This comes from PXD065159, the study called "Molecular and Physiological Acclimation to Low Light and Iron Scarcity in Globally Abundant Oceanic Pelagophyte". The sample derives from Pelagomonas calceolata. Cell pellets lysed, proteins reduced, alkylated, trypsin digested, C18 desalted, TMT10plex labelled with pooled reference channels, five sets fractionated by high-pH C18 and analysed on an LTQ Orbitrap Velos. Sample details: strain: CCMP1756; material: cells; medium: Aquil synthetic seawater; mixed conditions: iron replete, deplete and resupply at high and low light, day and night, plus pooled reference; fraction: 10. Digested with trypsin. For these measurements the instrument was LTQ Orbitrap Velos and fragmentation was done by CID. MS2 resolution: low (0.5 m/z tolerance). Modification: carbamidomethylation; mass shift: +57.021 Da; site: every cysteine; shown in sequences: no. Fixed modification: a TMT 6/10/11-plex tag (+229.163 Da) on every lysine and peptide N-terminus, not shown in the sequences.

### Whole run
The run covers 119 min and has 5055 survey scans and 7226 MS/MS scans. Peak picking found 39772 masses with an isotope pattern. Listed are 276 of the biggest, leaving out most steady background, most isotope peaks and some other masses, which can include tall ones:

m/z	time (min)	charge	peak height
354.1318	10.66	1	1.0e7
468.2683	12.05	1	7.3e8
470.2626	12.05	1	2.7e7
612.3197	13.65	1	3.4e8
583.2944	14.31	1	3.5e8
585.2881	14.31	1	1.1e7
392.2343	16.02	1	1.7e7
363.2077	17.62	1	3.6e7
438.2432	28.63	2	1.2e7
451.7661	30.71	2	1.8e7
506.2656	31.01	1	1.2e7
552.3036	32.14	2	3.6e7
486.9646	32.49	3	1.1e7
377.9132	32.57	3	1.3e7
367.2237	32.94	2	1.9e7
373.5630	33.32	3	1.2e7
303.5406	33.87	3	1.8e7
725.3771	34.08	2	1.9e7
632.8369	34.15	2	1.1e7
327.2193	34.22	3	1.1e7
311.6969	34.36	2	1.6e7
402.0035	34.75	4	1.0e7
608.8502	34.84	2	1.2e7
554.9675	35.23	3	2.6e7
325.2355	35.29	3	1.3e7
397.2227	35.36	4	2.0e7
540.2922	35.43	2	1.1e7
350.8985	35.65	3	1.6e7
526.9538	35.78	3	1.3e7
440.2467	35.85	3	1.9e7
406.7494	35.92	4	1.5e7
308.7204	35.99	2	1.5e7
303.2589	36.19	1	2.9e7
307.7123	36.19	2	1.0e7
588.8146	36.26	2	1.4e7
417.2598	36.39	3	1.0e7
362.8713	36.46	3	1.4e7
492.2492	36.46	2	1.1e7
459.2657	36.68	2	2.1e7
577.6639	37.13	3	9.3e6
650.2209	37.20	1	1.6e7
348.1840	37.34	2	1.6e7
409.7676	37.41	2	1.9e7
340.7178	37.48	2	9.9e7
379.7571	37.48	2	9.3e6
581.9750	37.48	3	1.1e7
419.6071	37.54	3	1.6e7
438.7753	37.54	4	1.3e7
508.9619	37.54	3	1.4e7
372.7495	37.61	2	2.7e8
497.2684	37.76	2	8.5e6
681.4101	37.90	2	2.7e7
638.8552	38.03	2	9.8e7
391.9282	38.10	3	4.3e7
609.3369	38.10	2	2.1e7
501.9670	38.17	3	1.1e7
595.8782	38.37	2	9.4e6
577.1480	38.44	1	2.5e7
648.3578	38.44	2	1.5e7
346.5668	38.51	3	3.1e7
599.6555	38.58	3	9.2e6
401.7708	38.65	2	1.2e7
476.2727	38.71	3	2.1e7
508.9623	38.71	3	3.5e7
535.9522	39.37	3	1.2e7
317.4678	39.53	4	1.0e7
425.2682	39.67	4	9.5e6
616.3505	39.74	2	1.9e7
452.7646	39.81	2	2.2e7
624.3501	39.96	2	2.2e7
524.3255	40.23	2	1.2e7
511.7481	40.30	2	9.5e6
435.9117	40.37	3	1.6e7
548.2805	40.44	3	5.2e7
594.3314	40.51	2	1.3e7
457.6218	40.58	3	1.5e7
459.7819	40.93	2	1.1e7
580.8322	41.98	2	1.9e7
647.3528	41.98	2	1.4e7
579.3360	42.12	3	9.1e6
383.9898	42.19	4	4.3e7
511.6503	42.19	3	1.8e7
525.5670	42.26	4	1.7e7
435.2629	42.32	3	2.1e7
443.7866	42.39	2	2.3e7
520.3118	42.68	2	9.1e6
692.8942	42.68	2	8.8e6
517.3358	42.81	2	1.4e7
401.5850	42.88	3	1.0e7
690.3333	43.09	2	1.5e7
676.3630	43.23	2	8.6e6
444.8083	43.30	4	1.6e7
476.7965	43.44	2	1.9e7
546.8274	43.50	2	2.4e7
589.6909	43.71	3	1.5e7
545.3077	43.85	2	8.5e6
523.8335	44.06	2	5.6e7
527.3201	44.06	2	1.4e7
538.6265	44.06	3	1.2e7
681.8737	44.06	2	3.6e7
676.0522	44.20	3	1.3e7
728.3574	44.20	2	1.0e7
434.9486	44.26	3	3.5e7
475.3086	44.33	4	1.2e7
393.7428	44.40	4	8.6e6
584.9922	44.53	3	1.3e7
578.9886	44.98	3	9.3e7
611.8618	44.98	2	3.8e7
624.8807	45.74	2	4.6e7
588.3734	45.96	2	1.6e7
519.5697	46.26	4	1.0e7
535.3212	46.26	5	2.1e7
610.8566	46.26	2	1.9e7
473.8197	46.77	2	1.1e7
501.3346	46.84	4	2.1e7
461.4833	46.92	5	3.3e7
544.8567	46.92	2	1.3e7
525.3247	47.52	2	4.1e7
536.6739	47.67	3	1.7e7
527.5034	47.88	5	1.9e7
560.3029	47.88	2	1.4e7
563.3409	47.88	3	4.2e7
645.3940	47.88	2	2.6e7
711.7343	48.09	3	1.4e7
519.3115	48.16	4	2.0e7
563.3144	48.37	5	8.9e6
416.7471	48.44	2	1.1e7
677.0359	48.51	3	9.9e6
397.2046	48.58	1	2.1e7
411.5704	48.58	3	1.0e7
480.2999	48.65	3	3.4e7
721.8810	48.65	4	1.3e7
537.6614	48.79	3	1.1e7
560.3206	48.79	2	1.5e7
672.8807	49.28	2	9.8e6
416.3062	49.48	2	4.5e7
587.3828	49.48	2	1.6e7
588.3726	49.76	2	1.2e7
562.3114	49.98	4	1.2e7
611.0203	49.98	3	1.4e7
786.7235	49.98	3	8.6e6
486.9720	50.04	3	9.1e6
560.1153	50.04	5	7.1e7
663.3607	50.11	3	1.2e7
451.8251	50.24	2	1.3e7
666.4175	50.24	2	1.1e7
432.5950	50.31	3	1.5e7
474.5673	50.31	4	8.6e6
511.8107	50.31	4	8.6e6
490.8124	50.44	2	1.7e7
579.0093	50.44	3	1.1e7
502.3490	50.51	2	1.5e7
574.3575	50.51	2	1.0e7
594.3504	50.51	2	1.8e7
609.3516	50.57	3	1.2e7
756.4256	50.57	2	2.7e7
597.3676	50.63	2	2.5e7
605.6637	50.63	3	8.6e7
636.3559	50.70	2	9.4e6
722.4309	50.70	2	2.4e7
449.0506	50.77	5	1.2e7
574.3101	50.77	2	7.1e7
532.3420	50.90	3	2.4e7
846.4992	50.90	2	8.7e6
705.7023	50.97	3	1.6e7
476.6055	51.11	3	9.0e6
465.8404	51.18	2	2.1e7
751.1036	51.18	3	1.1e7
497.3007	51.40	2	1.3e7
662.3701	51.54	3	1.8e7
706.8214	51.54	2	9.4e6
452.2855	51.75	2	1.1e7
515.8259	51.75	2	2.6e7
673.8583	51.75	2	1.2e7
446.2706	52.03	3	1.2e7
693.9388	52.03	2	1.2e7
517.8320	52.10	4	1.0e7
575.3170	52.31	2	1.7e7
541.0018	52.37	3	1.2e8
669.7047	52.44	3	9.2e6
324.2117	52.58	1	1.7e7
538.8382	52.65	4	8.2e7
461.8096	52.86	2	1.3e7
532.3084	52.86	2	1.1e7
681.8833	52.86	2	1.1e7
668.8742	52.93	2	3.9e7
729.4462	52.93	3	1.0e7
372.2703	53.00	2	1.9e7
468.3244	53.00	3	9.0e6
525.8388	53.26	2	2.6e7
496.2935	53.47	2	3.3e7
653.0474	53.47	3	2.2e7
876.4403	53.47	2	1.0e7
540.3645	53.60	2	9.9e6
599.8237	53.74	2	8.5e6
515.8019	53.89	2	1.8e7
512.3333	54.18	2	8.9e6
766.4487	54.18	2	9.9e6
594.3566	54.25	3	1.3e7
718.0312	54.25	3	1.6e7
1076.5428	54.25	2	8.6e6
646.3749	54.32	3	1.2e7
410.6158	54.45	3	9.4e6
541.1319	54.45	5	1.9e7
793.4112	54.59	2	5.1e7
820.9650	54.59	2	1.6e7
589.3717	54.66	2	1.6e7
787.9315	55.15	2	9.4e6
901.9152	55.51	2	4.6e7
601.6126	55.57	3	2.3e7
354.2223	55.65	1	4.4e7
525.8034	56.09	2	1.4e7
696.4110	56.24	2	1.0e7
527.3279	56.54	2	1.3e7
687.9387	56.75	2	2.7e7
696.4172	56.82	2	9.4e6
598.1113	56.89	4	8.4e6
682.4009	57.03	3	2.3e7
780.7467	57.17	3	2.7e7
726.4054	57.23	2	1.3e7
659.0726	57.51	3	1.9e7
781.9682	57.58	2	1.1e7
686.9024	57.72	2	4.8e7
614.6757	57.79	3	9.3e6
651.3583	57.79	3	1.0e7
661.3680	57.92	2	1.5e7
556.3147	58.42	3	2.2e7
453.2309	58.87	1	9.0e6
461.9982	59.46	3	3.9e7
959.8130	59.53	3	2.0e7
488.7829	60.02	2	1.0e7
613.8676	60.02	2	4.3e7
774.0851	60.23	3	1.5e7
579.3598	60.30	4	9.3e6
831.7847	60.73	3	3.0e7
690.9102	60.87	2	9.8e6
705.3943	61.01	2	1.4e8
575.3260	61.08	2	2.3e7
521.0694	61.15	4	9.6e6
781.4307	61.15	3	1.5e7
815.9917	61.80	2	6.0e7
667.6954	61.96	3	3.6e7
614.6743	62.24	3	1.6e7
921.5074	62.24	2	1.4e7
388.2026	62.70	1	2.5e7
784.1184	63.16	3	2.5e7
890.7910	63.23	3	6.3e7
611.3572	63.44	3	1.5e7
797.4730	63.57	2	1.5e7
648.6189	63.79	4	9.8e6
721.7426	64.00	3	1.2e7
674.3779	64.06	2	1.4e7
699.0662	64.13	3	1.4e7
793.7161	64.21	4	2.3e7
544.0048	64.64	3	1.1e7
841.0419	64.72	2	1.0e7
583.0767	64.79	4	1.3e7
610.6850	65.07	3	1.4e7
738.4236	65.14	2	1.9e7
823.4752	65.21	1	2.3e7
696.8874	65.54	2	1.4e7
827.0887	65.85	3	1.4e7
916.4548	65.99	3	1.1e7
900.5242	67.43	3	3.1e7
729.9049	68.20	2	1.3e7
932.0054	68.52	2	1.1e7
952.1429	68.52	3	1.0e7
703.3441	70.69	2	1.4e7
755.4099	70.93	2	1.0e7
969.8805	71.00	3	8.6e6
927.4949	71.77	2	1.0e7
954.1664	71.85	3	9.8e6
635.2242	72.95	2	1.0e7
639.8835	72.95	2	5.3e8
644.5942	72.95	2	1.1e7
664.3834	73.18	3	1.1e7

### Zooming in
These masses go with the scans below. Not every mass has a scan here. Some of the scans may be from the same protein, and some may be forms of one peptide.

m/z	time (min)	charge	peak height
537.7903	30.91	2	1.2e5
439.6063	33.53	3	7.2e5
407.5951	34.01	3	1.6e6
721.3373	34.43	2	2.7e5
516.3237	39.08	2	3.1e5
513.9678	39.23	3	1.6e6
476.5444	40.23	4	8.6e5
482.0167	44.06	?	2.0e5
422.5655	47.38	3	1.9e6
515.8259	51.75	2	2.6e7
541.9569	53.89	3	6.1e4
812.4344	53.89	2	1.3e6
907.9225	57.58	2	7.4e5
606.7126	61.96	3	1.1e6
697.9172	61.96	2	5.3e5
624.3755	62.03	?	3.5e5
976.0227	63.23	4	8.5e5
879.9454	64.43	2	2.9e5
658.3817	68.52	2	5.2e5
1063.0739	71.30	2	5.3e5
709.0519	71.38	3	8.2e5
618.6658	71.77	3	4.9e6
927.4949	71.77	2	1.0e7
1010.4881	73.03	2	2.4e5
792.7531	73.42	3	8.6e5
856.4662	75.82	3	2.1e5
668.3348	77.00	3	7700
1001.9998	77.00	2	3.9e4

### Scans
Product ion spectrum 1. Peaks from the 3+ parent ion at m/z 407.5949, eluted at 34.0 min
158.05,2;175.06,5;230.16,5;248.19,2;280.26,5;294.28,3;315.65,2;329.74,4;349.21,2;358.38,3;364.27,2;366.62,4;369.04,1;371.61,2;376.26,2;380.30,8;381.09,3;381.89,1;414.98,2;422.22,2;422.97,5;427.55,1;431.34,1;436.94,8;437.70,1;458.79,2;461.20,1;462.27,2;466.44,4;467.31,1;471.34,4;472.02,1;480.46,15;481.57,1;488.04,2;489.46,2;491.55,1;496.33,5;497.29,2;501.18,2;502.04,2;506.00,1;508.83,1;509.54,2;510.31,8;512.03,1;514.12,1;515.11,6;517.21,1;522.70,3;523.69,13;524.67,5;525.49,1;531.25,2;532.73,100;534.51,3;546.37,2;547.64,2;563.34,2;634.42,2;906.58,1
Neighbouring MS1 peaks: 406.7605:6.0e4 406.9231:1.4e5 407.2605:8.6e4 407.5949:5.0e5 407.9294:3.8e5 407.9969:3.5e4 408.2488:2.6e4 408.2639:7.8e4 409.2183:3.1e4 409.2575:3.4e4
Peptide matches:
* KATLSSR (99%)
From: Histone H2B (PECAL_1P13530, A0A8J2WQN5)
Explained peaks: 158.05 y1-NH3 | 294.28 b1^2 | 329.74 b2^2 | 380.30 b3^2 | 436.94 b4^2 | 480.46 b5^2 | 523.69 b6^2 | 563.34 y5 | 634.42 y6

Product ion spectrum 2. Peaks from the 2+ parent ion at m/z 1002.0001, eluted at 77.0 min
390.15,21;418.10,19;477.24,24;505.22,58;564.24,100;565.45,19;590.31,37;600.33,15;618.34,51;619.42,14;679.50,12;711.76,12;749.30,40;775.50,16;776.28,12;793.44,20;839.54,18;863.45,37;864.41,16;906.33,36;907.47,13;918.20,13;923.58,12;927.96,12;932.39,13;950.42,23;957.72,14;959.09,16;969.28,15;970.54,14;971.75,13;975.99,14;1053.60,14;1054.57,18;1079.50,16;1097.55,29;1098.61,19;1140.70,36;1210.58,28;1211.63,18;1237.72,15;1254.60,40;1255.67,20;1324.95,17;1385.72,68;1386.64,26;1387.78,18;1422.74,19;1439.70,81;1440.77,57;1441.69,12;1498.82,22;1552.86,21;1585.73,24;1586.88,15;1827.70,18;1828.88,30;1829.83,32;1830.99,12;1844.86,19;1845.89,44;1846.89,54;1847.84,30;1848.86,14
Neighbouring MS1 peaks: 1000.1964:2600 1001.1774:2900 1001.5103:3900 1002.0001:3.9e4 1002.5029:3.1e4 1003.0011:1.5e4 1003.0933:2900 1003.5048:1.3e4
Peptide matches:
* GMSIMNSFINDIFER (99%)
From: Histone H2B (PECAL_1P13530, A0A8J2WQN5)
Explained peaks: 390.15 a2 | 418.10 b2 | 477.24 a3 | 505.22 b3 | 564.24 y4 | 590.31 a4 | 600.33 b4-H2O | 618.34 b4 | 619.42 b4 13C | 749.30 b5 | 793.44 y6 | 863.45 b6 | 864.41 b6 13C | 906.33 y7 | 907.47 y7 13C | 932.39 b7-H2O | 950.42 b7 | 1053.60 y8 | 1079.50 b8-H2O | 1097.55 b8 | 1098.61 b8 13C | 1140.70 y9 | 1210.58 b9 | 1211.63 b9 13C | 1254.60 y10 | 1255.67 y10 13C | 1385.72 y11 | 1386.64 y11 13C | 1422.74 b11-NH3 | 1439.70 b11 | 1440.77 b11 13C | 1498.82 y12 | 1552.86 b12 | 1585.73 y13 | 1586.88 y13 13C | 1828.88 b14 | 1829.83 b14 13C

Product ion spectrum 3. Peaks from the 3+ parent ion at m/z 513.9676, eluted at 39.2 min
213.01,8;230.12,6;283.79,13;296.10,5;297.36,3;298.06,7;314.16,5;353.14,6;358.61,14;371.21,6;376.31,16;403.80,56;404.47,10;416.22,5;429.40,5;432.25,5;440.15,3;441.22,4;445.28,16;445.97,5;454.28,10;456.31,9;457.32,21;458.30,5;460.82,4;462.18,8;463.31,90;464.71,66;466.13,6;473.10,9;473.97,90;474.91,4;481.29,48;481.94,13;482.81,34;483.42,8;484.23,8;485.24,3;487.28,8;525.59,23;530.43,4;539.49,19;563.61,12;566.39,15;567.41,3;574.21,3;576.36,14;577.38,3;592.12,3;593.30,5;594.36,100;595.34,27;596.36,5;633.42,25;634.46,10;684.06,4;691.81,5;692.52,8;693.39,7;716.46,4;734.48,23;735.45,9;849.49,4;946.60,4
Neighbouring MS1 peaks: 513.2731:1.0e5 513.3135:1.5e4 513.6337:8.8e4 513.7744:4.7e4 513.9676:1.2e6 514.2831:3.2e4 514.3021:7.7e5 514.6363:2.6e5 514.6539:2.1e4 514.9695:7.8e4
Peptide matches:
* QVHPDTGISK (99%)
From: Histone H2B (PECAL_1P13530, A0A8J2WQN5)
Explained peaks: 376.31 y1 | 403.80 b5^2 | 429.40 a2 | 445.28 y2-H2O or b6-H2O^2 | 454.28 b6^2 | 457.32 b2 | 458.30 b2 13C | 463.31 y2 | 473.97 y7^2 | 482.81 b7^2 | 539.49 b8^2 | 566.39 a3 | 576.36 y3 | 594.36 b3 | 595.34 b3 13C | 633.42 y4 | 634.46 y4 13C | 716.46 y5-H2O | 734.48 y5 | 735.45 y5 13C | 849.49 y6 | 946.60 y7

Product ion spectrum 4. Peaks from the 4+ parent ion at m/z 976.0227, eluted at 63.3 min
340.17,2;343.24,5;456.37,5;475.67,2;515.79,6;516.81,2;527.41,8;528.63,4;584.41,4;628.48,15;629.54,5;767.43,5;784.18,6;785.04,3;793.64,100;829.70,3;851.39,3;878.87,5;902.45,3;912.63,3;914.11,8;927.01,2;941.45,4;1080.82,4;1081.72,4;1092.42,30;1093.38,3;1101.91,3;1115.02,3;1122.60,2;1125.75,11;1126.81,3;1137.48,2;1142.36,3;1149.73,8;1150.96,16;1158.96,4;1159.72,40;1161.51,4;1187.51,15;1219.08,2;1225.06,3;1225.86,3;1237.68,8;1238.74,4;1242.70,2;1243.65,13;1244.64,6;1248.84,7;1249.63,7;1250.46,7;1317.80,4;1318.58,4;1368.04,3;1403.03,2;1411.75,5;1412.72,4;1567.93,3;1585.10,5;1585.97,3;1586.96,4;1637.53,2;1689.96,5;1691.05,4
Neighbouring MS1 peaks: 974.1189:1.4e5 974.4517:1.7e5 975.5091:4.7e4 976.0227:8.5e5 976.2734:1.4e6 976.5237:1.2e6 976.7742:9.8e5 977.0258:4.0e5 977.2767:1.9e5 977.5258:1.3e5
Peptide matches:
* ILATPQNLSTFGEGGKEDPVATGEGEREALLSR (99%)
From: CSC1/OSCA1-like 7TM region domain-containing protein (PECAL_5P26290, A0A8J2X3Y5)
Explained peaks: 343.24 b1 | 456.37 b2 | 515.79 y9^2 | 527.41 b3 | 628.48 b4 | 629.54 b4 13C | 1080.82 b8 | 1125.75 y30^3 | 1149.73 b9-H2O | 1150.96 y20^2 | 1159.72 y10 | 1243.65 y22^2 | 1317.80 y12 | 1567.93 y15-NH3 | 1637.53 y29^2

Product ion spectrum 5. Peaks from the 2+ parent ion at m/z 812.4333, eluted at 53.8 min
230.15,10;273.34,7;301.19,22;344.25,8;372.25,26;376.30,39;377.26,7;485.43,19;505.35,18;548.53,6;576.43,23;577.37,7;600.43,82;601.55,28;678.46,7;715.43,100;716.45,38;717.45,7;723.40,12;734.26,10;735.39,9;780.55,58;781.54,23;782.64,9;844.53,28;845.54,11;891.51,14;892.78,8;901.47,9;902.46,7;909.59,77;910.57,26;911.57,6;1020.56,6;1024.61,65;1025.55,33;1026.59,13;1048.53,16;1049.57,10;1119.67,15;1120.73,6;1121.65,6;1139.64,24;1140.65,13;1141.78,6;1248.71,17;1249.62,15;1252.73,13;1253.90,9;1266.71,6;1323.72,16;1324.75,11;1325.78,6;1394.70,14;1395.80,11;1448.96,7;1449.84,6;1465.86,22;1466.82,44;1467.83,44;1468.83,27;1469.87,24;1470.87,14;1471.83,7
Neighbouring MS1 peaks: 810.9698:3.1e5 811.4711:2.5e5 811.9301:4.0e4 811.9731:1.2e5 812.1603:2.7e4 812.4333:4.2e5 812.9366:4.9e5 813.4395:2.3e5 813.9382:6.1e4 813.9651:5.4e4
Peptide matches:
* AALDDEGFAEK (99%)
From: Uncharacterized protein (PECAL_5P06130, A0A8J2X196)
Explained peaks: 273.34 a1 | 301.19 b1 | 344.25 a2 | 372.25 b2 | 376.30 y1 | 377.26 y1 13C | 485.43 b3 | 505.35 y2 | 576.43 y3 | 577.37 y3 13C | 600.43 b4 | 601.55 b4 13C | 715.43 b5 | 716.45 b5 13C | 723.40 y4 | 780.55 y5 | 781.54 y5 13C | 844.53 b6 | 845.54 b6 13C | 891.51 y6-H2O | 901.47 b7 | 909.59 y6 | 910.57 y6 13C | 1020.56 a8 | 1024.61 y7 | 1025.55 y7 13C | 1048.53 b8 | 1049.57 b8 13C | 1119.67 b9 | 1120.73 b9 13C | 1121.65 y8-H2O | 1139.64 y8 | 1140.65 y8 13C | 1248.71 b10 | 1249.62 b10 13C | 1252.73 y9 | 1253.90 y9 13C | 1323.72 y10 | 1324.75 y10 13C

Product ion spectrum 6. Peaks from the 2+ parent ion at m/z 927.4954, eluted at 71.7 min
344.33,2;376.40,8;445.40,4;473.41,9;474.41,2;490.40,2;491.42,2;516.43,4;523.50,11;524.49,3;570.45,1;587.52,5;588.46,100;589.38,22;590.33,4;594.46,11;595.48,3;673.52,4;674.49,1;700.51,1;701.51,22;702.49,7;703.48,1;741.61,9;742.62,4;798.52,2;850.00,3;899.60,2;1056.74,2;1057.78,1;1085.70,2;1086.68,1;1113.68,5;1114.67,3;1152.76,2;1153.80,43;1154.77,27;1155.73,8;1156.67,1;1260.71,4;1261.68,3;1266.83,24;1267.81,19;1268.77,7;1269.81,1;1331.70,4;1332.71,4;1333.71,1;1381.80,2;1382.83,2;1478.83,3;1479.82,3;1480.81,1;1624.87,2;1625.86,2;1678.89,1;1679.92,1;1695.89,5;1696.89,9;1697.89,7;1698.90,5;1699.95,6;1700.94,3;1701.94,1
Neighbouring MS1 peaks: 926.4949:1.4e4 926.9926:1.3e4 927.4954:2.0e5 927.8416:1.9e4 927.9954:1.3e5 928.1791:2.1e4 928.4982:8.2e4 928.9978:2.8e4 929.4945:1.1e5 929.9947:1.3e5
Peptide matches:
* GGEDIPEWFAFK (99%)
From: sulfate adenylyltransferase (PCAL00307_LOCUS3003, A0A6S8RHC9)
Explained peaks: 344.33 b2 | 376.40 y1 | 445.40 a3 | 473.41 b3 | 474.41 b3 13C | 523.50 y2 | 524.49 y2 13C | 570.45 b4-H2O | 588.46 b4 | 589.38 b4 13C | 594.46 y3 | 595.48 y3 13C | 673.52 a5 | 701.51 b5 | 702.49 b5 13C | 741.61 y4 | 742.62 y4 13C | 798.52 b6 | 1056.74 y6 | 1057.78 y6 13C | 1113.68 b8 | 1114.67 b8 13C | 1153.80 y7 | 1154.77 y7 13C | 1260.71 b9 | 1261.68 b9 13C | 1266.83 y8 | 1267.81 y8 13C | 1331.70 b10 | 1332.71 b10 13C | 1381.80 y9 | 1382.83 y9 13C | 1478.83 b11 | 1479.82 b11 13C

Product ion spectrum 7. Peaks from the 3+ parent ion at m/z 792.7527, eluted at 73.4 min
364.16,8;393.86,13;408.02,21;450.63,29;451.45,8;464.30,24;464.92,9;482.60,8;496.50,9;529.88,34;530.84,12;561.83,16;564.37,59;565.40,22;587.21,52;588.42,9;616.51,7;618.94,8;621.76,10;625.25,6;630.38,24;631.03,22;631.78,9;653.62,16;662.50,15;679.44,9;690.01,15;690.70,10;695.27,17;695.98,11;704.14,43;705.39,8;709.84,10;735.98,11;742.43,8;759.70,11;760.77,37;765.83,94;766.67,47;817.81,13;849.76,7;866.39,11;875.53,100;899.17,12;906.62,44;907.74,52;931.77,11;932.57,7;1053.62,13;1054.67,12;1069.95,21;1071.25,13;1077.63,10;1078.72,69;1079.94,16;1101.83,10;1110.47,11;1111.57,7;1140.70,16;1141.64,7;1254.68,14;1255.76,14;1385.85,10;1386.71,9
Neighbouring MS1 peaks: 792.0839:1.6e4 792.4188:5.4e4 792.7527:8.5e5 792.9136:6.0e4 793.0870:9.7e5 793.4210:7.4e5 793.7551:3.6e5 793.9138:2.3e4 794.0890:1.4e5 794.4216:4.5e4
Against scan 2, this peptide measures about 373.25 Da heavier. Shared peaks include that scan's y4, y7, y8, y9, y10 and y11.
Peptide matches:
* KGM[Oxidation]SIMNSFINDIFER (80%)
* KGMSIM[Oxidation]NSFINDIFER (15%)
The peaks do not settle the modification site.
From: Histone H2B (PECAL_1P13530, A0A8J2WQN5)
Explained peaks, taking the likeliest candidate: 496.50 b5^2 | 561.83 b6^2 or y9-H2O^2 | 564.37 y4 | 565.40 y4 13C | 616.51 a2 | 618.94 b7^2 or y10-H2O^2 | 653.62 b8-H2O^2 | 662.50 b8^2 | 679.44 y5 | 735.98 b9^2 | 849.76 b11^2 | 906.62 y7 | 1053.62 y8 | 1101.83 b15^2 | 1140.70 y9 | 1141.64 y9 13C | 1254.68 y10 | 1385.85 y11 | 1386.71 y11 13C

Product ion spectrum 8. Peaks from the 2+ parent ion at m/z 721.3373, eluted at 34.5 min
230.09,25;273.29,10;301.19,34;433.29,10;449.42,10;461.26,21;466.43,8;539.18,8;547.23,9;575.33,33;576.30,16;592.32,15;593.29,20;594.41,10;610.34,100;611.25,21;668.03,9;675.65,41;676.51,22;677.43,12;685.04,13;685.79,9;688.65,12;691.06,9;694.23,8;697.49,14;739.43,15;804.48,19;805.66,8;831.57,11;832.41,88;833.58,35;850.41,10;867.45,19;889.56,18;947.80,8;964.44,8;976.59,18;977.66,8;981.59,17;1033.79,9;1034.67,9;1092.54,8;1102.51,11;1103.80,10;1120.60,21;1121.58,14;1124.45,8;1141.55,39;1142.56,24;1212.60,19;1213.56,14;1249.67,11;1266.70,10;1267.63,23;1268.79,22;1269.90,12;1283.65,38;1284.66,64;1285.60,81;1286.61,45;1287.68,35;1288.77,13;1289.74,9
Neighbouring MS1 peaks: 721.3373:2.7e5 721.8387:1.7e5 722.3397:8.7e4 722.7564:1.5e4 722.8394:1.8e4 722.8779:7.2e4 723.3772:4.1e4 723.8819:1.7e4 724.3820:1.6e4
Peptide matches:
* ACNQEGSGSFR (99%)
From: Uncharacterized protein (PECAL_2P19400, A0A8J2SKS0)
Explained peaks: 273.29 a1 | 301.19 b1 | 433.29 a2 | 461.26 b2 | 466.43 y4 | 575.33 b3 | 576.30 b3 13C | 592.32 y6-H2O | 593.29 y6-NH3 | 594.41 y6-NH3 13C | 610.34 y6 | 611.25 y6 13C | 739.43 y7 | 804.48 a5 | 832.41 b5 | 833.58 b5 13C | 850.41 y8-NH3 | 867.45 y8 | 889.56 b6 | 964.44 y9-NH3 | 976.59 b7 | 977.66 b7 13C | 981.59 y9 | 1092.54 a9 | 1102.51 b9-H2O | 1120.60 b9 | 1121.58 b9 13C | 1124.45 y10-NH3 | 1141.55 y10 | 1142.56 y10 13C | 1249.67 b10-H2O | 1267.63 b10 | 1268.79 b10 13C

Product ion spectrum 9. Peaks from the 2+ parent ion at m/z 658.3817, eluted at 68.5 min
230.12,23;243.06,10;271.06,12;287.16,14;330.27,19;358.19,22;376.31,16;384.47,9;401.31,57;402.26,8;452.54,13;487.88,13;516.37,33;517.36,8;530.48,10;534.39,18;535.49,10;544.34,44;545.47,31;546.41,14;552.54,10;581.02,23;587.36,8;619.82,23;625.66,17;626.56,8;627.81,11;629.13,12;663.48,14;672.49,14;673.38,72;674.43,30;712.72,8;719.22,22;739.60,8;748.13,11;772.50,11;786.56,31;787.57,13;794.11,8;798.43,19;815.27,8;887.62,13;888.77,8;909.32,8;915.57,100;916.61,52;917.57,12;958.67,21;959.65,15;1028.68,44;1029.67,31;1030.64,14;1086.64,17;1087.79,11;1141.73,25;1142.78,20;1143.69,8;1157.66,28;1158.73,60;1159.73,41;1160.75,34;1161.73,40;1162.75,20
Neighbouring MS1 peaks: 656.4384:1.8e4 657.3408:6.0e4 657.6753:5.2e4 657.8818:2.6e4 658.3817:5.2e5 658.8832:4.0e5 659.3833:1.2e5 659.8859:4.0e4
Peptide matches:
* GAWELELLR (99%)
From: Uncharacterized protein (PECAL_1P22670, A0A8J2S9F8)
Explained peaks: 287.16 b1 | 330.27 a2 | 358.19 b2 | 401.31 y3 | 402.26 y3 13C | 516.37 a3 | 530.48 y4 | 544.34 b3 | 673.38 b4 | 674.43 b4 13C | 772.50 y6 | 786.56 b5 | 787.57 b5 13C | 915.57 b6 | 916.61 b6 13C | 958.67 y7 | 959.65 y7 13C | 1028.68 b7 | 1029.67 y8 | 1030.64 y8 13C | 1141.73 b8 | 1142.78 b8 13C

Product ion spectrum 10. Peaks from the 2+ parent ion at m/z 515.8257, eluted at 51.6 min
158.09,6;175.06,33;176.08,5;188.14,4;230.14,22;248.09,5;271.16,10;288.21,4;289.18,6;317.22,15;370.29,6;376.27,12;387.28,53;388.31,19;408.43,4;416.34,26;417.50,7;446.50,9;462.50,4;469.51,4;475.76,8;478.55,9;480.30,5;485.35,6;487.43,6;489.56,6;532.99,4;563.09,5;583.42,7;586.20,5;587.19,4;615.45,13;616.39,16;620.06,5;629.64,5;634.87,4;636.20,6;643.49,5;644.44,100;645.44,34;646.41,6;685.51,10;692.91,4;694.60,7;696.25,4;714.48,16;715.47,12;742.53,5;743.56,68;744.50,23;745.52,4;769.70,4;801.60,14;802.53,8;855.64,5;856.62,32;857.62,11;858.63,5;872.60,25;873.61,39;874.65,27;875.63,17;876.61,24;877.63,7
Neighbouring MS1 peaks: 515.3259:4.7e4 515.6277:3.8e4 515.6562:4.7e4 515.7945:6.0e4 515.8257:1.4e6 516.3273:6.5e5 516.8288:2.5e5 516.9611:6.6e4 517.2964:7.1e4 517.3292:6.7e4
Peptide matches:
* SVVEVLR (90%)
From: sulfate adenylyltransferase (PCAL00307_LOCUS3003, A0A6S8RHC9)
Explained peaks: 158.09 y1-NH3 | 175.06 y1 | 271.16 y2-NH3 | 288.21 y2 | 289.18 a1 | 317.22 b1 | 370.29 y3-NH3 | 387.28 y3 | 416.34 b2 | 417.50 b2 13C | 487.43 a3 | 615.45 y5 | 616.39 a4 | 644.44 b4 | 645.44 b4 13C | 714.48 y6 | 743.56 b5 | 744.50 b5 13C | 856.62 b6 | 857.62 b6 13C

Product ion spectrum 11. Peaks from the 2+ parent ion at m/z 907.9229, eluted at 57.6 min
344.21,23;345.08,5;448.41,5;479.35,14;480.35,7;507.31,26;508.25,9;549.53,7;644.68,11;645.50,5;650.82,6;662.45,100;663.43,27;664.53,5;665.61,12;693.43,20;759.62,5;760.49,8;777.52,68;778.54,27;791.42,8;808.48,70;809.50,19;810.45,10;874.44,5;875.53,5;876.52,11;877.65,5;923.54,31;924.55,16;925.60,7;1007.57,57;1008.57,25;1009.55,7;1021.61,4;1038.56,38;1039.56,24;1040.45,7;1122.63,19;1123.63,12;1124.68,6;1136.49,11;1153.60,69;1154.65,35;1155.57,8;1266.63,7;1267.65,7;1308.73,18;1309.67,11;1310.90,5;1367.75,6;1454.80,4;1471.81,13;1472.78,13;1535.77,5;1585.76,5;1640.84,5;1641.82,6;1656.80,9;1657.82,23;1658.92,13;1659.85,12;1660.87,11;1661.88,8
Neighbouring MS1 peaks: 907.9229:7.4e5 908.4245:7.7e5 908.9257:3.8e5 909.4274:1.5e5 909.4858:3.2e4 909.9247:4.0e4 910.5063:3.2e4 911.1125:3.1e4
Peptide matches:
* NYWDDDDITSVSR (99%)
From: Uncharacterized protein (PECAL_1P22670, A0A8J2S9F8)
Explained peaks: 344.21 b1 or y3-NH3 | 448.41 y4 | 479.35 a2 | 507.31 b2 | 508.25 b2 13C | 549.53 y5 | 662.45 y6 | 663.43 y6 13C | 665.61 a3 | 693.43 b3 | 759.62 y7-H2O | 760.49 y7-NH3 | 777.52 y7 | 778.54 y7 13C | 791.42 b4-NH3 | 808.48 b4 | 809.50 b4 13C | 874.44 y8-H2O | 923.54 b5 | 924.55 b5 13C | 1007.57 y9 | 1008.57 y9 13C | 1021.61 b6-NH3 | 1038.56 b6 | 1039.56 b6 13C | 1122.63 y10 | 1123.63 y10 13C | 1136.49 b7-NH3 | 1153.60 b7 | 1154.65 b7 13C | 1266.63 b8 | 1267.65 b8 13C | 1308.73 y11 | 1309.67 y11 13C | 1367.75 b9 | 1471.81 y12 | 1472.78 y12 13C | 1535.77 b11-H2O | 1640.84 b12 | 1641.82 b12 13C

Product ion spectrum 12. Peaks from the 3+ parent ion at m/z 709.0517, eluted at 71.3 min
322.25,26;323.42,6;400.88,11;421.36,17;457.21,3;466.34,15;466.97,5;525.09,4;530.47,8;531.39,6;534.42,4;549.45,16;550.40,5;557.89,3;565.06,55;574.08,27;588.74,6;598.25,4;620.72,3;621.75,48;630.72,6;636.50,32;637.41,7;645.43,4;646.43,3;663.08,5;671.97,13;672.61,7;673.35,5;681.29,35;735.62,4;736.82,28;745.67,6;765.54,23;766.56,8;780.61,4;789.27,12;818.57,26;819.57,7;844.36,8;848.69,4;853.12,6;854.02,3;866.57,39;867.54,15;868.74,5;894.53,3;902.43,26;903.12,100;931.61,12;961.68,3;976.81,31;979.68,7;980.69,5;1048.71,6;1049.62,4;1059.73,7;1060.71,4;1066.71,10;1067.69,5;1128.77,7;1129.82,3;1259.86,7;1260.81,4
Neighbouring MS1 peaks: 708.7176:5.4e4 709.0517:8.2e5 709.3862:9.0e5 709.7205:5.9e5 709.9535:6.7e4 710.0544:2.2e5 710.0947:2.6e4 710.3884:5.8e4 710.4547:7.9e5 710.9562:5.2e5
Peptide matches:
* STLGTELQSLTESQVFR (99%)
From: ABC1 atypical kinase-like domain-containing protein (PCAL00307_LOCUS1469, A0A7S3ZKD4)
Explained peaks: 322.25 y2 | 421.36 y3 | 466.34 b7^2 | 530.47 b8^2 | 549.45 y4 | 550.40 y4 13C | 565.06 b9-H2O^2 | 574.08 b9^2 | 621.75 b10-H2O^2 | 636.50 y5 | 637.41 y5 13C | 671.97 b11-H2O^2 | 681.29 b11^2 | 745.67 b12^2 | 765.54 y6 | 766.56 y6 13C | 789.27 b13^2 or y14-H2O^2 | 818.57 b6 | 819.57 b6 13C | 853.12 b14^2 | 866.57 y7 | 867.54 y7 13C | 902.43 b15^2 | 931.61 b7 | 961.68 y8-H2O | 979.68 y8 | 980.69 y8 13C | 1059.73 b8 | 1060.71 b8 13C | 1066.71 y9 | 1067.69 y9 13C | 1128.77 b9-H2O | 1129.82 b9-H2O 13C | 1259.86 b10 | 1260.81 b10 13C

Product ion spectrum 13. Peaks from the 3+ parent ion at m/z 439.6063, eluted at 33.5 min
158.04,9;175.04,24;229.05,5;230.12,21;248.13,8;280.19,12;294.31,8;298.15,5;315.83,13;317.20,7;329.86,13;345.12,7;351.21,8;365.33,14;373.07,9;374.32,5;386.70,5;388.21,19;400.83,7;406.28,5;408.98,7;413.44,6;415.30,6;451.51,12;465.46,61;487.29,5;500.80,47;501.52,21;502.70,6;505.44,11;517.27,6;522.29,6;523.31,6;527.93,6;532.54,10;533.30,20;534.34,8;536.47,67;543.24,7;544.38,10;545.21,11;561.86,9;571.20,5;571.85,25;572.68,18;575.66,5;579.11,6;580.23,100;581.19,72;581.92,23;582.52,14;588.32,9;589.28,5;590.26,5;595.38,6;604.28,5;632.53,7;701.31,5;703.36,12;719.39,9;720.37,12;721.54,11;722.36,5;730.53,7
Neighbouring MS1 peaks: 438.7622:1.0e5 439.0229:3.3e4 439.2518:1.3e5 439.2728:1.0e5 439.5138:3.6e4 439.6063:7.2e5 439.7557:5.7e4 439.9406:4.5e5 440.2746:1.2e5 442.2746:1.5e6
Peptide matches:
* KAAAEAAAR (99%)
From: Plastid lipid-associated protein/fibrillin conserved domain-containing protein (PECAL_6P15250, A0A8J2WT73)
Explained peaks: 158.04 y1-NH3 | 175.04 y1 | 294.31 b1^2 | 317.20 y3 | 329.86 b2^2 | 365.33 b3^2 | 388.21 y4 | 400.83 b4^2 | 465.46 b5^2 | 500.80 b6^2 | 517.27 y5 | 536.47 b7^2 | 571.85 b8^2 | 588.32 y6 | 730.53 y8

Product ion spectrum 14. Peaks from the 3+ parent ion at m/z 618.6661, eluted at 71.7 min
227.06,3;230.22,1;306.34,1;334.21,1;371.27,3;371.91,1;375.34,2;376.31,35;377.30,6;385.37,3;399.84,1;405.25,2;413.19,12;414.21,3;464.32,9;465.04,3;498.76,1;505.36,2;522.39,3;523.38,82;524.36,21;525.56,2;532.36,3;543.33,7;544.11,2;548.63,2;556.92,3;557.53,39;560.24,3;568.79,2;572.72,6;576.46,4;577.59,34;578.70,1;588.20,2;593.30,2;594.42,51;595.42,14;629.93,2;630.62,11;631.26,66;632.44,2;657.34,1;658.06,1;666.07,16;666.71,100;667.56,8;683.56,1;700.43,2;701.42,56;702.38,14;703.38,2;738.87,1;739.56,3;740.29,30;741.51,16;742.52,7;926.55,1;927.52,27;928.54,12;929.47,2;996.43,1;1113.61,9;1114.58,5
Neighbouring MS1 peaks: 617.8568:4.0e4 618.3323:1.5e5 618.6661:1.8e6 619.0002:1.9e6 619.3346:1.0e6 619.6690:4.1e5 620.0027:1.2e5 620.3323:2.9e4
Same neutral mass as scan 6, at another charge and at about the same time. Shared peaks include scan 6's b5, b8, y1, y2, y3 and y4.
Peptide matches:
* GGEDIPEWFAFK (99%)
From: sulfate adenylyltransferase (PCAL00307_LOCUS3003, A0A6S8RHC9)
Explained peaks: 371.27 y4^2 | 376.31 y1 | 377.30 y1 13C | 464.32 b7^2 or y5^2 | 505.36 y2-H2O | 523.38 y2 | 524.36 y2 13C | 557.53 b8^2 | 576.46 y3-H2O | 577.59 y7^2 | 594.42 y3 | 595.42 y3 13C | 631.26 b9^2 | 666.71 b10^2 | 701.42 b5 | 702.38 b5 13C | 740.29 b11^2 | 741.51 y4 | 742.52 y4 13C | 927.52 y5 or b7 | 1113.61 b8 | 1114.58 b8 13C

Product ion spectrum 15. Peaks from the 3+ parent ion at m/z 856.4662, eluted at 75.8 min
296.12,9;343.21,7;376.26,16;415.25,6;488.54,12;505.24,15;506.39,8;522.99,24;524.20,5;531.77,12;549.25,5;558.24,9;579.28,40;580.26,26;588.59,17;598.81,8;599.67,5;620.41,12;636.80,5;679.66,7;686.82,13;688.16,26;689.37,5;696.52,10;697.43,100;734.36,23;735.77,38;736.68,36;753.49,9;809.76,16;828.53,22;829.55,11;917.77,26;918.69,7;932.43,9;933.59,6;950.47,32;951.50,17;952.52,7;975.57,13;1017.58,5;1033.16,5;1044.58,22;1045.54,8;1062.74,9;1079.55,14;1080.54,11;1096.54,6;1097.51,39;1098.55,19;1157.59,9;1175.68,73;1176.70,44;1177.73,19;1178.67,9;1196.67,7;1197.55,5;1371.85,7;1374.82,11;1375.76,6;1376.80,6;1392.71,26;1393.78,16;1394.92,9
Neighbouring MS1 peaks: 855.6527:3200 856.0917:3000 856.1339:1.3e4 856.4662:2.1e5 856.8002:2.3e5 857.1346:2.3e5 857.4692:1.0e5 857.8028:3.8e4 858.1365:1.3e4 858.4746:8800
Peptide matches:
* LPSGLMFSLPVVFDTNDEK (99%)
From: sulfate adenylyltransferase (PCAL00307_LOCUS3003, A0A6S8RHC9)
Explained peaks: 343.21 b1 | 376.26 y1 | 505.24 y2 | 549.25 y7^2 | 579.28 b9-H2O^2 | 588.59 b9^2 | 598.81 y8^2 | 620.41 y3 | 636.80 b10^2 | 686.82 b11^2 | 697.43 b5 | 734.36 y4 | 735.77 b12^2 | 753.49 y11^2 | 809.76 b13^2 | 828.53 b6 | 829.55 b6 13C | 917.77 b15^2 | 932.43 y6-H2O | 933.59 y6-H2O 13C | 950.47 y6 | 951.50 y6 13C | 975.57 b7 | 1044.58 b8-H2O | 1045.54 b8-H2O 13C | 1079.55 y7-H2O | 1080.54 y7-H2O 13C | 1096.54 b18^2 | 1097.51 y7 | 1098.55 y7 13C | 1175.68 b9 | 1176.70 b9 13C | 1196.67 y8 | 1197.55 y8 13C | 1371.85 b11 | 1392.71 y10 | 1393.78 y10 13C

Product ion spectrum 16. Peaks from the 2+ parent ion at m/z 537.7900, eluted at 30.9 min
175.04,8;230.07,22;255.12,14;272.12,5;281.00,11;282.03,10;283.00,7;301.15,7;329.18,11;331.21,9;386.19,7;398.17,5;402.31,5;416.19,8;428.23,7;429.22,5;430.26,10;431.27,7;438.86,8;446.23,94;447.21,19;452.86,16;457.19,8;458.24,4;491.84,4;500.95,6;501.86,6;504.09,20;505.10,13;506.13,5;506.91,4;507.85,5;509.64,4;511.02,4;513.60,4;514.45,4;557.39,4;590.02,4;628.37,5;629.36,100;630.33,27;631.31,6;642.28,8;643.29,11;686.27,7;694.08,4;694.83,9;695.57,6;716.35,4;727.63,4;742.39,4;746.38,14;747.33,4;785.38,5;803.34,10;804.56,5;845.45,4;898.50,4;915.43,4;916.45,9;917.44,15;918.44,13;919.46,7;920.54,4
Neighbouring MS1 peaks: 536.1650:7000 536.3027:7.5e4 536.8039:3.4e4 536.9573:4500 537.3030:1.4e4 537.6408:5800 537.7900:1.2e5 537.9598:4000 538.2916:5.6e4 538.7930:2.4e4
Peptide matches:
* VGAGDSSPR (98%)
From: non-specific serine/threonine protein kinase (PECAL_2P25140, A0A8J2SLL7)
Explained peaks: 175.04 y1 | 255.12 y2-NH3 | 272.12 y2 | 329.18 b1 | 386.19 b2 | 428.23 y4-H2O | 446.23 y4 | 447.21 y4 13C | 457.19 b3 | 629.36 b5 | 630.33 b5 13C | 716.35 b6 | 746.38 y8 | 747.33 y8 13C | 785.38 b7-H2O | 803.34 b7

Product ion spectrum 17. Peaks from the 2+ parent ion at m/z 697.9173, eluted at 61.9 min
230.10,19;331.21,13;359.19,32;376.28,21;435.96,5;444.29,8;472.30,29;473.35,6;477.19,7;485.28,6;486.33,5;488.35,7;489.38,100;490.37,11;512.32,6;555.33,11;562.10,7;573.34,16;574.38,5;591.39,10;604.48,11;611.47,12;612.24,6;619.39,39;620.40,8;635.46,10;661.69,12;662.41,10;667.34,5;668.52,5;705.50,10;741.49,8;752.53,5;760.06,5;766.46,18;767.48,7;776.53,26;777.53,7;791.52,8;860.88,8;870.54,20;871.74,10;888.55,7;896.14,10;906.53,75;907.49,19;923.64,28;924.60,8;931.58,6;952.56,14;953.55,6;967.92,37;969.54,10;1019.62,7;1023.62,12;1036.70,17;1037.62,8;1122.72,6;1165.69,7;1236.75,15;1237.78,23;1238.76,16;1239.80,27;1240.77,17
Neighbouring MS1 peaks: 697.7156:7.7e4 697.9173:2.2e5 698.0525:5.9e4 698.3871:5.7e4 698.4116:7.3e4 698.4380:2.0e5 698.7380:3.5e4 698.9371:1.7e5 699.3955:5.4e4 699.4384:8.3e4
Peptide matches:
* ELFATDLK (99%)
From: ABC1 atypical kinase-like domain-containing protein (PCAL00307_LOCUS1469, A0A7S3ZKD4)
Explained peaks: 331.21 a1 | 359.19 b1 | 376.28 y1 | 444.29 a2 | 472.30 b2 | 473.35 b2 13C | 489.38 y2 | 490.37 y2 13C | 591.39 a3 | 604.48 y3 | 619.39 b3 | 620.40 b3 13C | 662.41 a4 | 705.50 y4 | 776.53 y5 | 777.53 y5 13C | 791.52 b5 | 888.55 b6-H2O | 906.53 b6 | 907.49 b6 13C | 923.64 y6 | 924.60 y6 13C | 1036.70 y7 | 1037.62 y7 13C

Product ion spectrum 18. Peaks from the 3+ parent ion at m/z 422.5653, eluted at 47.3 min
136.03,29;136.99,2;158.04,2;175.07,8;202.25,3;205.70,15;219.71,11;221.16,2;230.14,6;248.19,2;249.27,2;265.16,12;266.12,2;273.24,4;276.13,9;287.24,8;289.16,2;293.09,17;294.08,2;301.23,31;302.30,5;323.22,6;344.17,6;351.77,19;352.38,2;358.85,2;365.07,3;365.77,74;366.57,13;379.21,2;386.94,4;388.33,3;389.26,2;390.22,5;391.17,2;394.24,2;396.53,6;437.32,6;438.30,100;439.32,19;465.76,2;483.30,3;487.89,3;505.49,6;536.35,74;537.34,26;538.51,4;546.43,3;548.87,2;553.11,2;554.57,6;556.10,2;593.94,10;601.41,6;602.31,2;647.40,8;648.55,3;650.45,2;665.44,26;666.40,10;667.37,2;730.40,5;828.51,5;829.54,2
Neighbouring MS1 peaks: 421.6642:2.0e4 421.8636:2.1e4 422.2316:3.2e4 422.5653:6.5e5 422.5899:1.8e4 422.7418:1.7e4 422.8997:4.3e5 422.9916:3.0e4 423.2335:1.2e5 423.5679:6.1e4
Peptide matches:
* AHYELFTR (95%)
From: sulfate adenylyltransferase (PCAL00307_LOCUS3003, A0A6S8RHC9)
Explained peaks: 136.03 Y immonium | 175.07 y1 | 219.71 b2^2 | 273.24 a1 | 276.13 y2 | 301.23 b1 | 365.77 b4^2 | 438.30 b2 | 439.32 b2 13C | 483.30 y7^2 | 536.35 y4 | 537.34 y4 13C | 546.43 b7^2 | 601.41 b3 | 602.31 b3 13C | 647.40 y5-H2O | 648.55 y5-H2O 13C | 665.44 y5 | 666.40 y5 13C | 730.40 b4 | 828.51 y6 | 829.54 y6 13C

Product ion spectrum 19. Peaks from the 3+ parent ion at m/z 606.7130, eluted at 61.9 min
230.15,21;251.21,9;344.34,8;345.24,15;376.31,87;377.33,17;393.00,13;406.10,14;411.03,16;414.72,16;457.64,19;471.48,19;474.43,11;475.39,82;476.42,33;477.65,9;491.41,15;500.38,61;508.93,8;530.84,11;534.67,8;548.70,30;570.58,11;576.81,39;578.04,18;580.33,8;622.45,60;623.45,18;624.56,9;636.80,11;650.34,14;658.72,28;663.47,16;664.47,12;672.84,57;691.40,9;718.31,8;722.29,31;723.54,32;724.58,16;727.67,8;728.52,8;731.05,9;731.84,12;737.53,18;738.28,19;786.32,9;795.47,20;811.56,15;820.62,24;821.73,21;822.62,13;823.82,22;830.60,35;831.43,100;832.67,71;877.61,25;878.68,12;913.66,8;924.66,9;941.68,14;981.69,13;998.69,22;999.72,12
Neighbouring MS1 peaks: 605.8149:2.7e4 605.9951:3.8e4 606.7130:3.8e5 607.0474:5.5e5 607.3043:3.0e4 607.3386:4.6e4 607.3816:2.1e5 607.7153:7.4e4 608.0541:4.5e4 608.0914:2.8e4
Peptide matches:
* DRLLTLGPTFVK (99%)
From: ABC1 atypical kinase-like domain-containing protein (PCAL00307_LOCUS1469, A0A7S3ZKD4)
Explained peaks: 251.21 b2^2 | 345.24 b1 | 376.31 y1 | 377.33 y1 13C | 411.03 y5^2 | 471.48 b6^2 | 475.39 y2 | 476.42 y2 13C | 548.70 b8^2 | 622.45 y3 | 623.45 y3 13C | 663.47 b10-H2O^2 | 672.84 b10^2 | 722.29 b11^2 | 723.54 y4 | 724.58 y4 13C | 737.53 y11^2 | 811.56 b5-NH3 | 820.62 y5 | 877.61 y6 | 878.68 y6 13C | 941.68 b6 | 998.69 b7 | 999.72 b7 13C

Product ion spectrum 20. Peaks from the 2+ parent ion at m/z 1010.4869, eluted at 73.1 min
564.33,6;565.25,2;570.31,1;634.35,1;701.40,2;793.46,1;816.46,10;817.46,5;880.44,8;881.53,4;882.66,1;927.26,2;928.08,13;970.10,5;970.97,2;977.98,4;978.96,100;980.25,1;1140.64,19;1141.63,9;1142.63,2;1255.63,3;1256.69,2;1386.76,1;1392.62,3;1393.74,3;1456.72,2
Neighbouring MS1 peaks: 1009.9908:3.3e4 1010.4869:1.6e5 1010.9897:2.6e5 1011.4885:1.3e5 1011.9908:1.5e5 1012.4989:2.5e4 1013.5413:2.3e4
Compared with scan 2, the neutral mass is about 16.97 Da heavier. The peaks in common include that scan's y4, y6 and y9. Shifted by that mass: scan 2's b6 to 880.44, b11 to 1456.72.
Peptide matches:
* GM[Oxidation]SIMN[Deamidated]SFINDIFER (80%)
From: Histone H2B (PECAL_1P13530, A0A8J2WQN5), if the peptide is right
Explained peaks: 564.33 y4 | 565.25 y4 13C | 634.35 b4 | 793.46 y6 | 880.44 b6 | 881.53 b6 13C | 1140.64 y9 | 1141.63 y9 13C | 1255.63 y10 | 1256.69 y10 13C | 1456.72 b11

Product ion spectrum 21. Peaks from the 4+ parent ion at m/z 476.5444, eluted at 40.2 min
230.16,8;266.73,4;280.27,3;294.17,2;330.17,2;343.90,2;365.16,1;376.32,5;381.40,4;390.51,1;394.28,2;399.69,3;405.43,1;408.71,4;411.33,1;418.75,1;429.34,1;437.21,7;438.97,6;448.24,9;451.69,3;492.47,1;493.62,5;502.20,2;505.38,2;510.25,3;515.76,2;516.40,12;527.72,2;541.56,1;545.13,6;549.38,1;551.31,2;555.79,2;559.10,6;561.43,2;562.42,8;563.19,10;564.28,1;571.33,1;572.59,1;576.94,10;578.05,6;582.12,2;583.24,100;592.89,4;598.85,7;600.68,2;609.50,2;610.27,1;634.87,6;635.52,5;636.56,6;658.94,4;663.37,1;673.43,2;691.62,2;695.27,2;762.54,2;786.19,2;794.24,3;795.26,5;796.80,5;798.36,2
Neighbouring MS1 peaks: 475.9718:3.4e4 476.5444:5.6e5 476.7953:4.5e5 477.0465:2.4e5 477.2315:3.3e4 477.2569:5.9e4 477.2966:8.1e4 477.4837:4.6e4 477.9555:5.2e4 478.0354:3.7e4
Peptide matches:
* KVEGLRAEGEK (99%)
From: Plastid lipid-associated protein/fibrillin conserved domain-containing protein (PECAL_6P15250, A0A8J2WT73)
Explained peaks: 376.32 y1 | 448.24 b8^3 | 505.38 y2 | 516.40 y7^2 | 563.19 b6-NH3^2 | 658.94 y10^2

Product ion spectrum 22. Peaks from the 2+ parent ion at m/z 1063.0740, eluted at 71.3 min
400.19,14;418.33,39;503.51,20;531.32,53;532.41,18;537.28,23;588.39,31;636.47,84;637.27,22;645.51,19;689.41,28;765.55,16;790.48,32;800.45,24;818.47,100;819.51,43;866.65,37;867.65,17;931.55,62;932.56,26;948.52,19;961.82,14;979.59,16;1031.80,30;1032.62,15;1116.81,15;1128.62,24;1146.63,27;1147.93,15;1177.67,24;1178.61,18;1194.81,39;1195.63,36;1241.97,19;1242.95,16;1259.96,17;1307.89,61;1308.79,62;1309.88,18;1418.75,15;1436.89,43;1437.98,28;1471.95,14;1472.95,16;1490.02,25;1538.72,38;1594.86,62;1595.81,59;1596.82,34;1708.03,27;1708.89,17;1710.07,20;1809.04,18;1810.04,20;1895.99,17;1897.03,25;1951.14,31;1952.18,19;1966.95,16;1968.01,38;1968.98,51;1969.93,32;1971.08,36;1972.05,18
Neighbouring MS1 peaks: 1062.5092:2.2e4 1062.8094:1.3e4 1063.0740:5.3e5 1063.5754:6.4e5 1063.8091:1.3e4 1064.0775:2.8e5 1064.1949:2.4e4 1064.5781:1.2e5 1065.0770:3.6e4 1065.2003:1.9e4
The same neutral mass as scan 12, at another charge and at about the same time. Shared peaks include that scan's b6, b7, b10, y5, y6, y7 and y8.
Peptide matches:
* STLGTELQSLTESQVFR (99%)
From: ABC1 atypical kinase-like domain-containing protein (PCAL00307_LOCUS1469, A0A7S3ZKD4)
Explained peaks: 400.19 b2-H2O | 418.33 b2 | 503.51 a3 | 531.32 b3 or y4-H2O | 588.39 b4 | 636.47 y5 | 645.51 y11-H2O^2 | 689.41 b5 | 765.55 y6 | 790.48 a6 | 800.45 b6-H2O | 818.47 b6 | 819.51 b6 13C | 866.65 y7 | 867.65 y7 13C | 931.55 b7 | 932.56 b7 13C | 979.59 y8 | 1128.62 b9-H2O | 1146.63 b9 | 1177.67 y10-NH3 | 1178.61 y10-NH3 13C | 1194.81 y10 | 1195.63 y10 13C | 1241.97 b10-H2O | 1242.95 b10-H2O 13C | 1259.96 b10 | 1307.89 y11 | 1308.79 y11 13C | 1418.75 y12-H2O | 1436.89 y12 | 1437.98 y12 13C | 1471.95 b12-H2O | 1472.95 b12-NH3 | 1490.02 b12 | 1594.86 y14 | 1595.81 y14 13C | 1708.03 y15 | 1708.89 y15 13C | 1809.04 y16 | 1810.04 y16 13C | 1951.14 b16 | 1952.18 b16 13C

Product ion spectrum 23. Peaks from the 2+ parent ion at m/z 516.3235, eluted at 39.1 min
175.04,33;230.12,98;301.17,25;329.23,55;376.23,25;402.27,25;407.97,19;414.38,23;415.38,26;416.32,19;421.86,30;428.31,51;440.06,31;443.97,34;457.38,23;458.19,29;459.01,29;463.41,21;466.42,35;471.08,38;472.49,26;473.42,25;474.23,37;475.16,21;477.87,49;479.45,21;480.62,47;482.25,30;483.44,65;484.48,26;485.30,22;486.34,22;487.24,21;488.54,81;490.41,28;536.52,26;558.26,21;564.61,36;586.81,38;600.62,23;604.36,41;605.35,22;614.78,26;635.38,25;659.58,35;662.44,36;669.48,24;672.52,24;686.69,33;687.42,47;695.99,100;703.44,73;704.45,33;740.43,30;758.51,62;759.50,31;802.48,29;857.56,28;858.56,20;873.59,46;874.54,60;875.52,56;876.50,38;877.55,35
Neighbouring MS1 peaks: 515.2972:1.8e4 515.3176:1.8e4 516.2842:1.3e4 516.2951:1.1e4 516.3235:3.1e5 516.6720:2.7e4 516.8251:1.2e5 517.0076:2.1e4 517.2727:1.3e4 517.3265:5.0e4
Peptide matches:
* VVASTAVR (75%)
* VVSTAVAR (5%)
More than one peptide fits the precursor and some of the fragments.
From: Phosphoglycerate mutase (2,3-diphosphoglycerate-dependent) (PECAL_1P35210, A0A8J2SG57), if the peptide is right
Explained peaks, taking the likeliest candidate: 175.04 y1 | 301.17 a1 | 329.23 b1 | 428.31 b2 | 604.36 y6 | 605.35 y6 13C | 669.48 b5-H2O | 687.42 b5 | 703.44 y7 | 704.45 y7 13C | 740.43 b6-H2O | 758.51 b6 | 759.50 b6 13C | 857.56 b7 | 858.56 b7 13C

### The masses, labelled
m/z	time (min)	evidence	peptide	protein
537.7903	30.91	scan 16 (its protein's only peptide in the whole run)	VGAGDSSPR	non-specific serine/threonine protein kinase (A0A8J2SLL7) (rests on one peptide)
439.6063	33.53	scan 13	KAAAEAAAR	Plastid lipid-associated protein/fibrillin conserved domain-containing protein (A0A8J2WT73)
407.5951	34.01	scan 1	KATLSSR	Histone H2B (A0A8J2WQN5)
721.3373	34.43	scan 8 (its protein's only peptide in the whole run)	ACNQEGSGSFR	Uncharacterized protein (A0A8J2SKS0) (rests on one peptide)
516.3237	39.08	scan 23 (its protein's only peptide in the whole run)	VVASTAVR (uncertain)	Phosphoglycerate mutase (2,3-diphosphoglycerate-dependent) (A0A8J2SG57), if the peptide is right (rests on one peptide)
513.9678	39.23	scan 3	QVHPDTGISK	Histone H2B (A0A8J2WQN5)
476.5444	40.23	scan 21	KVEGLRAEGEK	Plastid lipid-associated protein/fibrillin conserved domain-containing protein (A0A8J2WT73)
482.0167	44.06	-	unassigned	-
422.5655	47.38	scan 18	AHYELFTR	sulfate adenylyltransferase (A0A6S8RHC9)
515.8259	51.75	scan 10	SVVEVLR	sulfate adenylyltransferase (A0A6S8RHC9)
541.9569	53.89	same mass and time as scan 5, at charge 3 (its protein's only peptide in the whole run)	AALDDEGFAEK	Uncharacterized protein (A0A8J2X196) (rests on one peptide)
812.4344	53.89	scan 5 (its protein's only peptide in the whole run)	AALDDEGFAEK	Uncharacterized protein (A0A8J2X196) (rests on one peptide)
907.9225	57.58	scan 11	NYWDDDDITSVSR	Uncharacterized protein (A0A8J2S9F8)
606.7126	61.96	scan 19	DRLLTLGPTFVK	ABC1 atypical kinase-like domain-containing protein (A0A7S3ZKD4)
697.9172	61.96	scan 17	ELFATDLK	ABC1 atypical kinase-like domain-containing protein (A0A7S3ZKD4)
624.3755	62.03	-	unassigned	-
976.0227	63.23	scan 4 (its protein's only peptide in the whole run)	ILATPQNLSTFGEGGKEDPVATGEGEREALLSR	CSC1/OSCA1-like 7TM region domain-containing protein (A0A8J2X3Y5) (rests on one peptide)
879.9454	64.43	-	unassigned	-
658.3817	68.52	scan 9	GAWELELLR	Uncharacterized protein (A0A8J2S9F8)
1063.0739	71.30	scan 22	STLGTELQSLTESQVFR	ABC1 atypical kinase-like domain-containing protein (A0A7S3ZKD4)
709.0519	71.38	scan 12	STLGTELQSLTESQVFR	ABC1 atypical kinase-like domain-containing protein (A0A7S3ZKD4)
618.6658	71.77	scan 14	GGEDIPEWFAFK	sulfate adenylyltransferase (A0A6S8RHC9)
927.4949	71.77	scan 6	GGEDIPEWFAFK	sulfate adenylyltransferase (A0A6S8RHC9)
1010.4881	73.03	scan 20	GM[Oxidation]SIMN[Deamidated]SFINDIFER (uncertain)	Histone H2B (A0A8J2WQN5), if the peptide is right
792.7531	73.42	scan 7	KGM[Oxidation]SIMNSFINDIFER (site uncertain)	Histone H2B (A0A8J2WQN5)
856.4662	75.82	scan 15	LPSGLMFSLPVVFDTNDEK	sulfate adenylyltransferase (A0A6S8RHC9)
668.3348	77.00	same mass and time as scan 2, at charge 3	GMSIMNSFINDIFER	Histone H2B (A0A8J2WQN5)
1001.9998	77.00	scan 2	GMSIMNSFINDIFER	Histone H2B (A0A8J2WQN5)

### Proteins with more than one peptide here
- Scans 1, 2, 3 and 7: 4 peptides of Histone H2B (PECAL_1P13530, A0A8J2WQN5). These scans cover residues 39-64 and 78-84 of its 116 residues. Scan 20 may belong here too.
- Scans 6, 10, 14, 15 and 18: 4 peptides of sulfate adenylyltransferase (PCAL00307_LOCUS3003, A0A6S8RHC9). These scans cover residues 99-117, 220-227 and 387-405 of its 408 residues.
- Scans 9 and 11: 2 peptides of Uncharacterized protein (PECAL_1P22670, A0A8J2S9F8). These scans cover residues 132-153 of its 181 residues.
- Scans 12, 17, 19 and 22: 3 peptides of ABC1 atypical kinase-like domain-containing protein (PCAL00307_LOCUS1469, A0A7S3ZKD4). These scans cover residues 166-177, 268-275 and 550-566 of its 743 residues.
- Scans 13 and 21: 2 peptides of Plastid lipid-associated protein/fibrillin conserved domain-containing protein (PECAL_6P15250, A0A8J2WT73). These scans cover residues 148-156 and 391-401 of its 523 residues.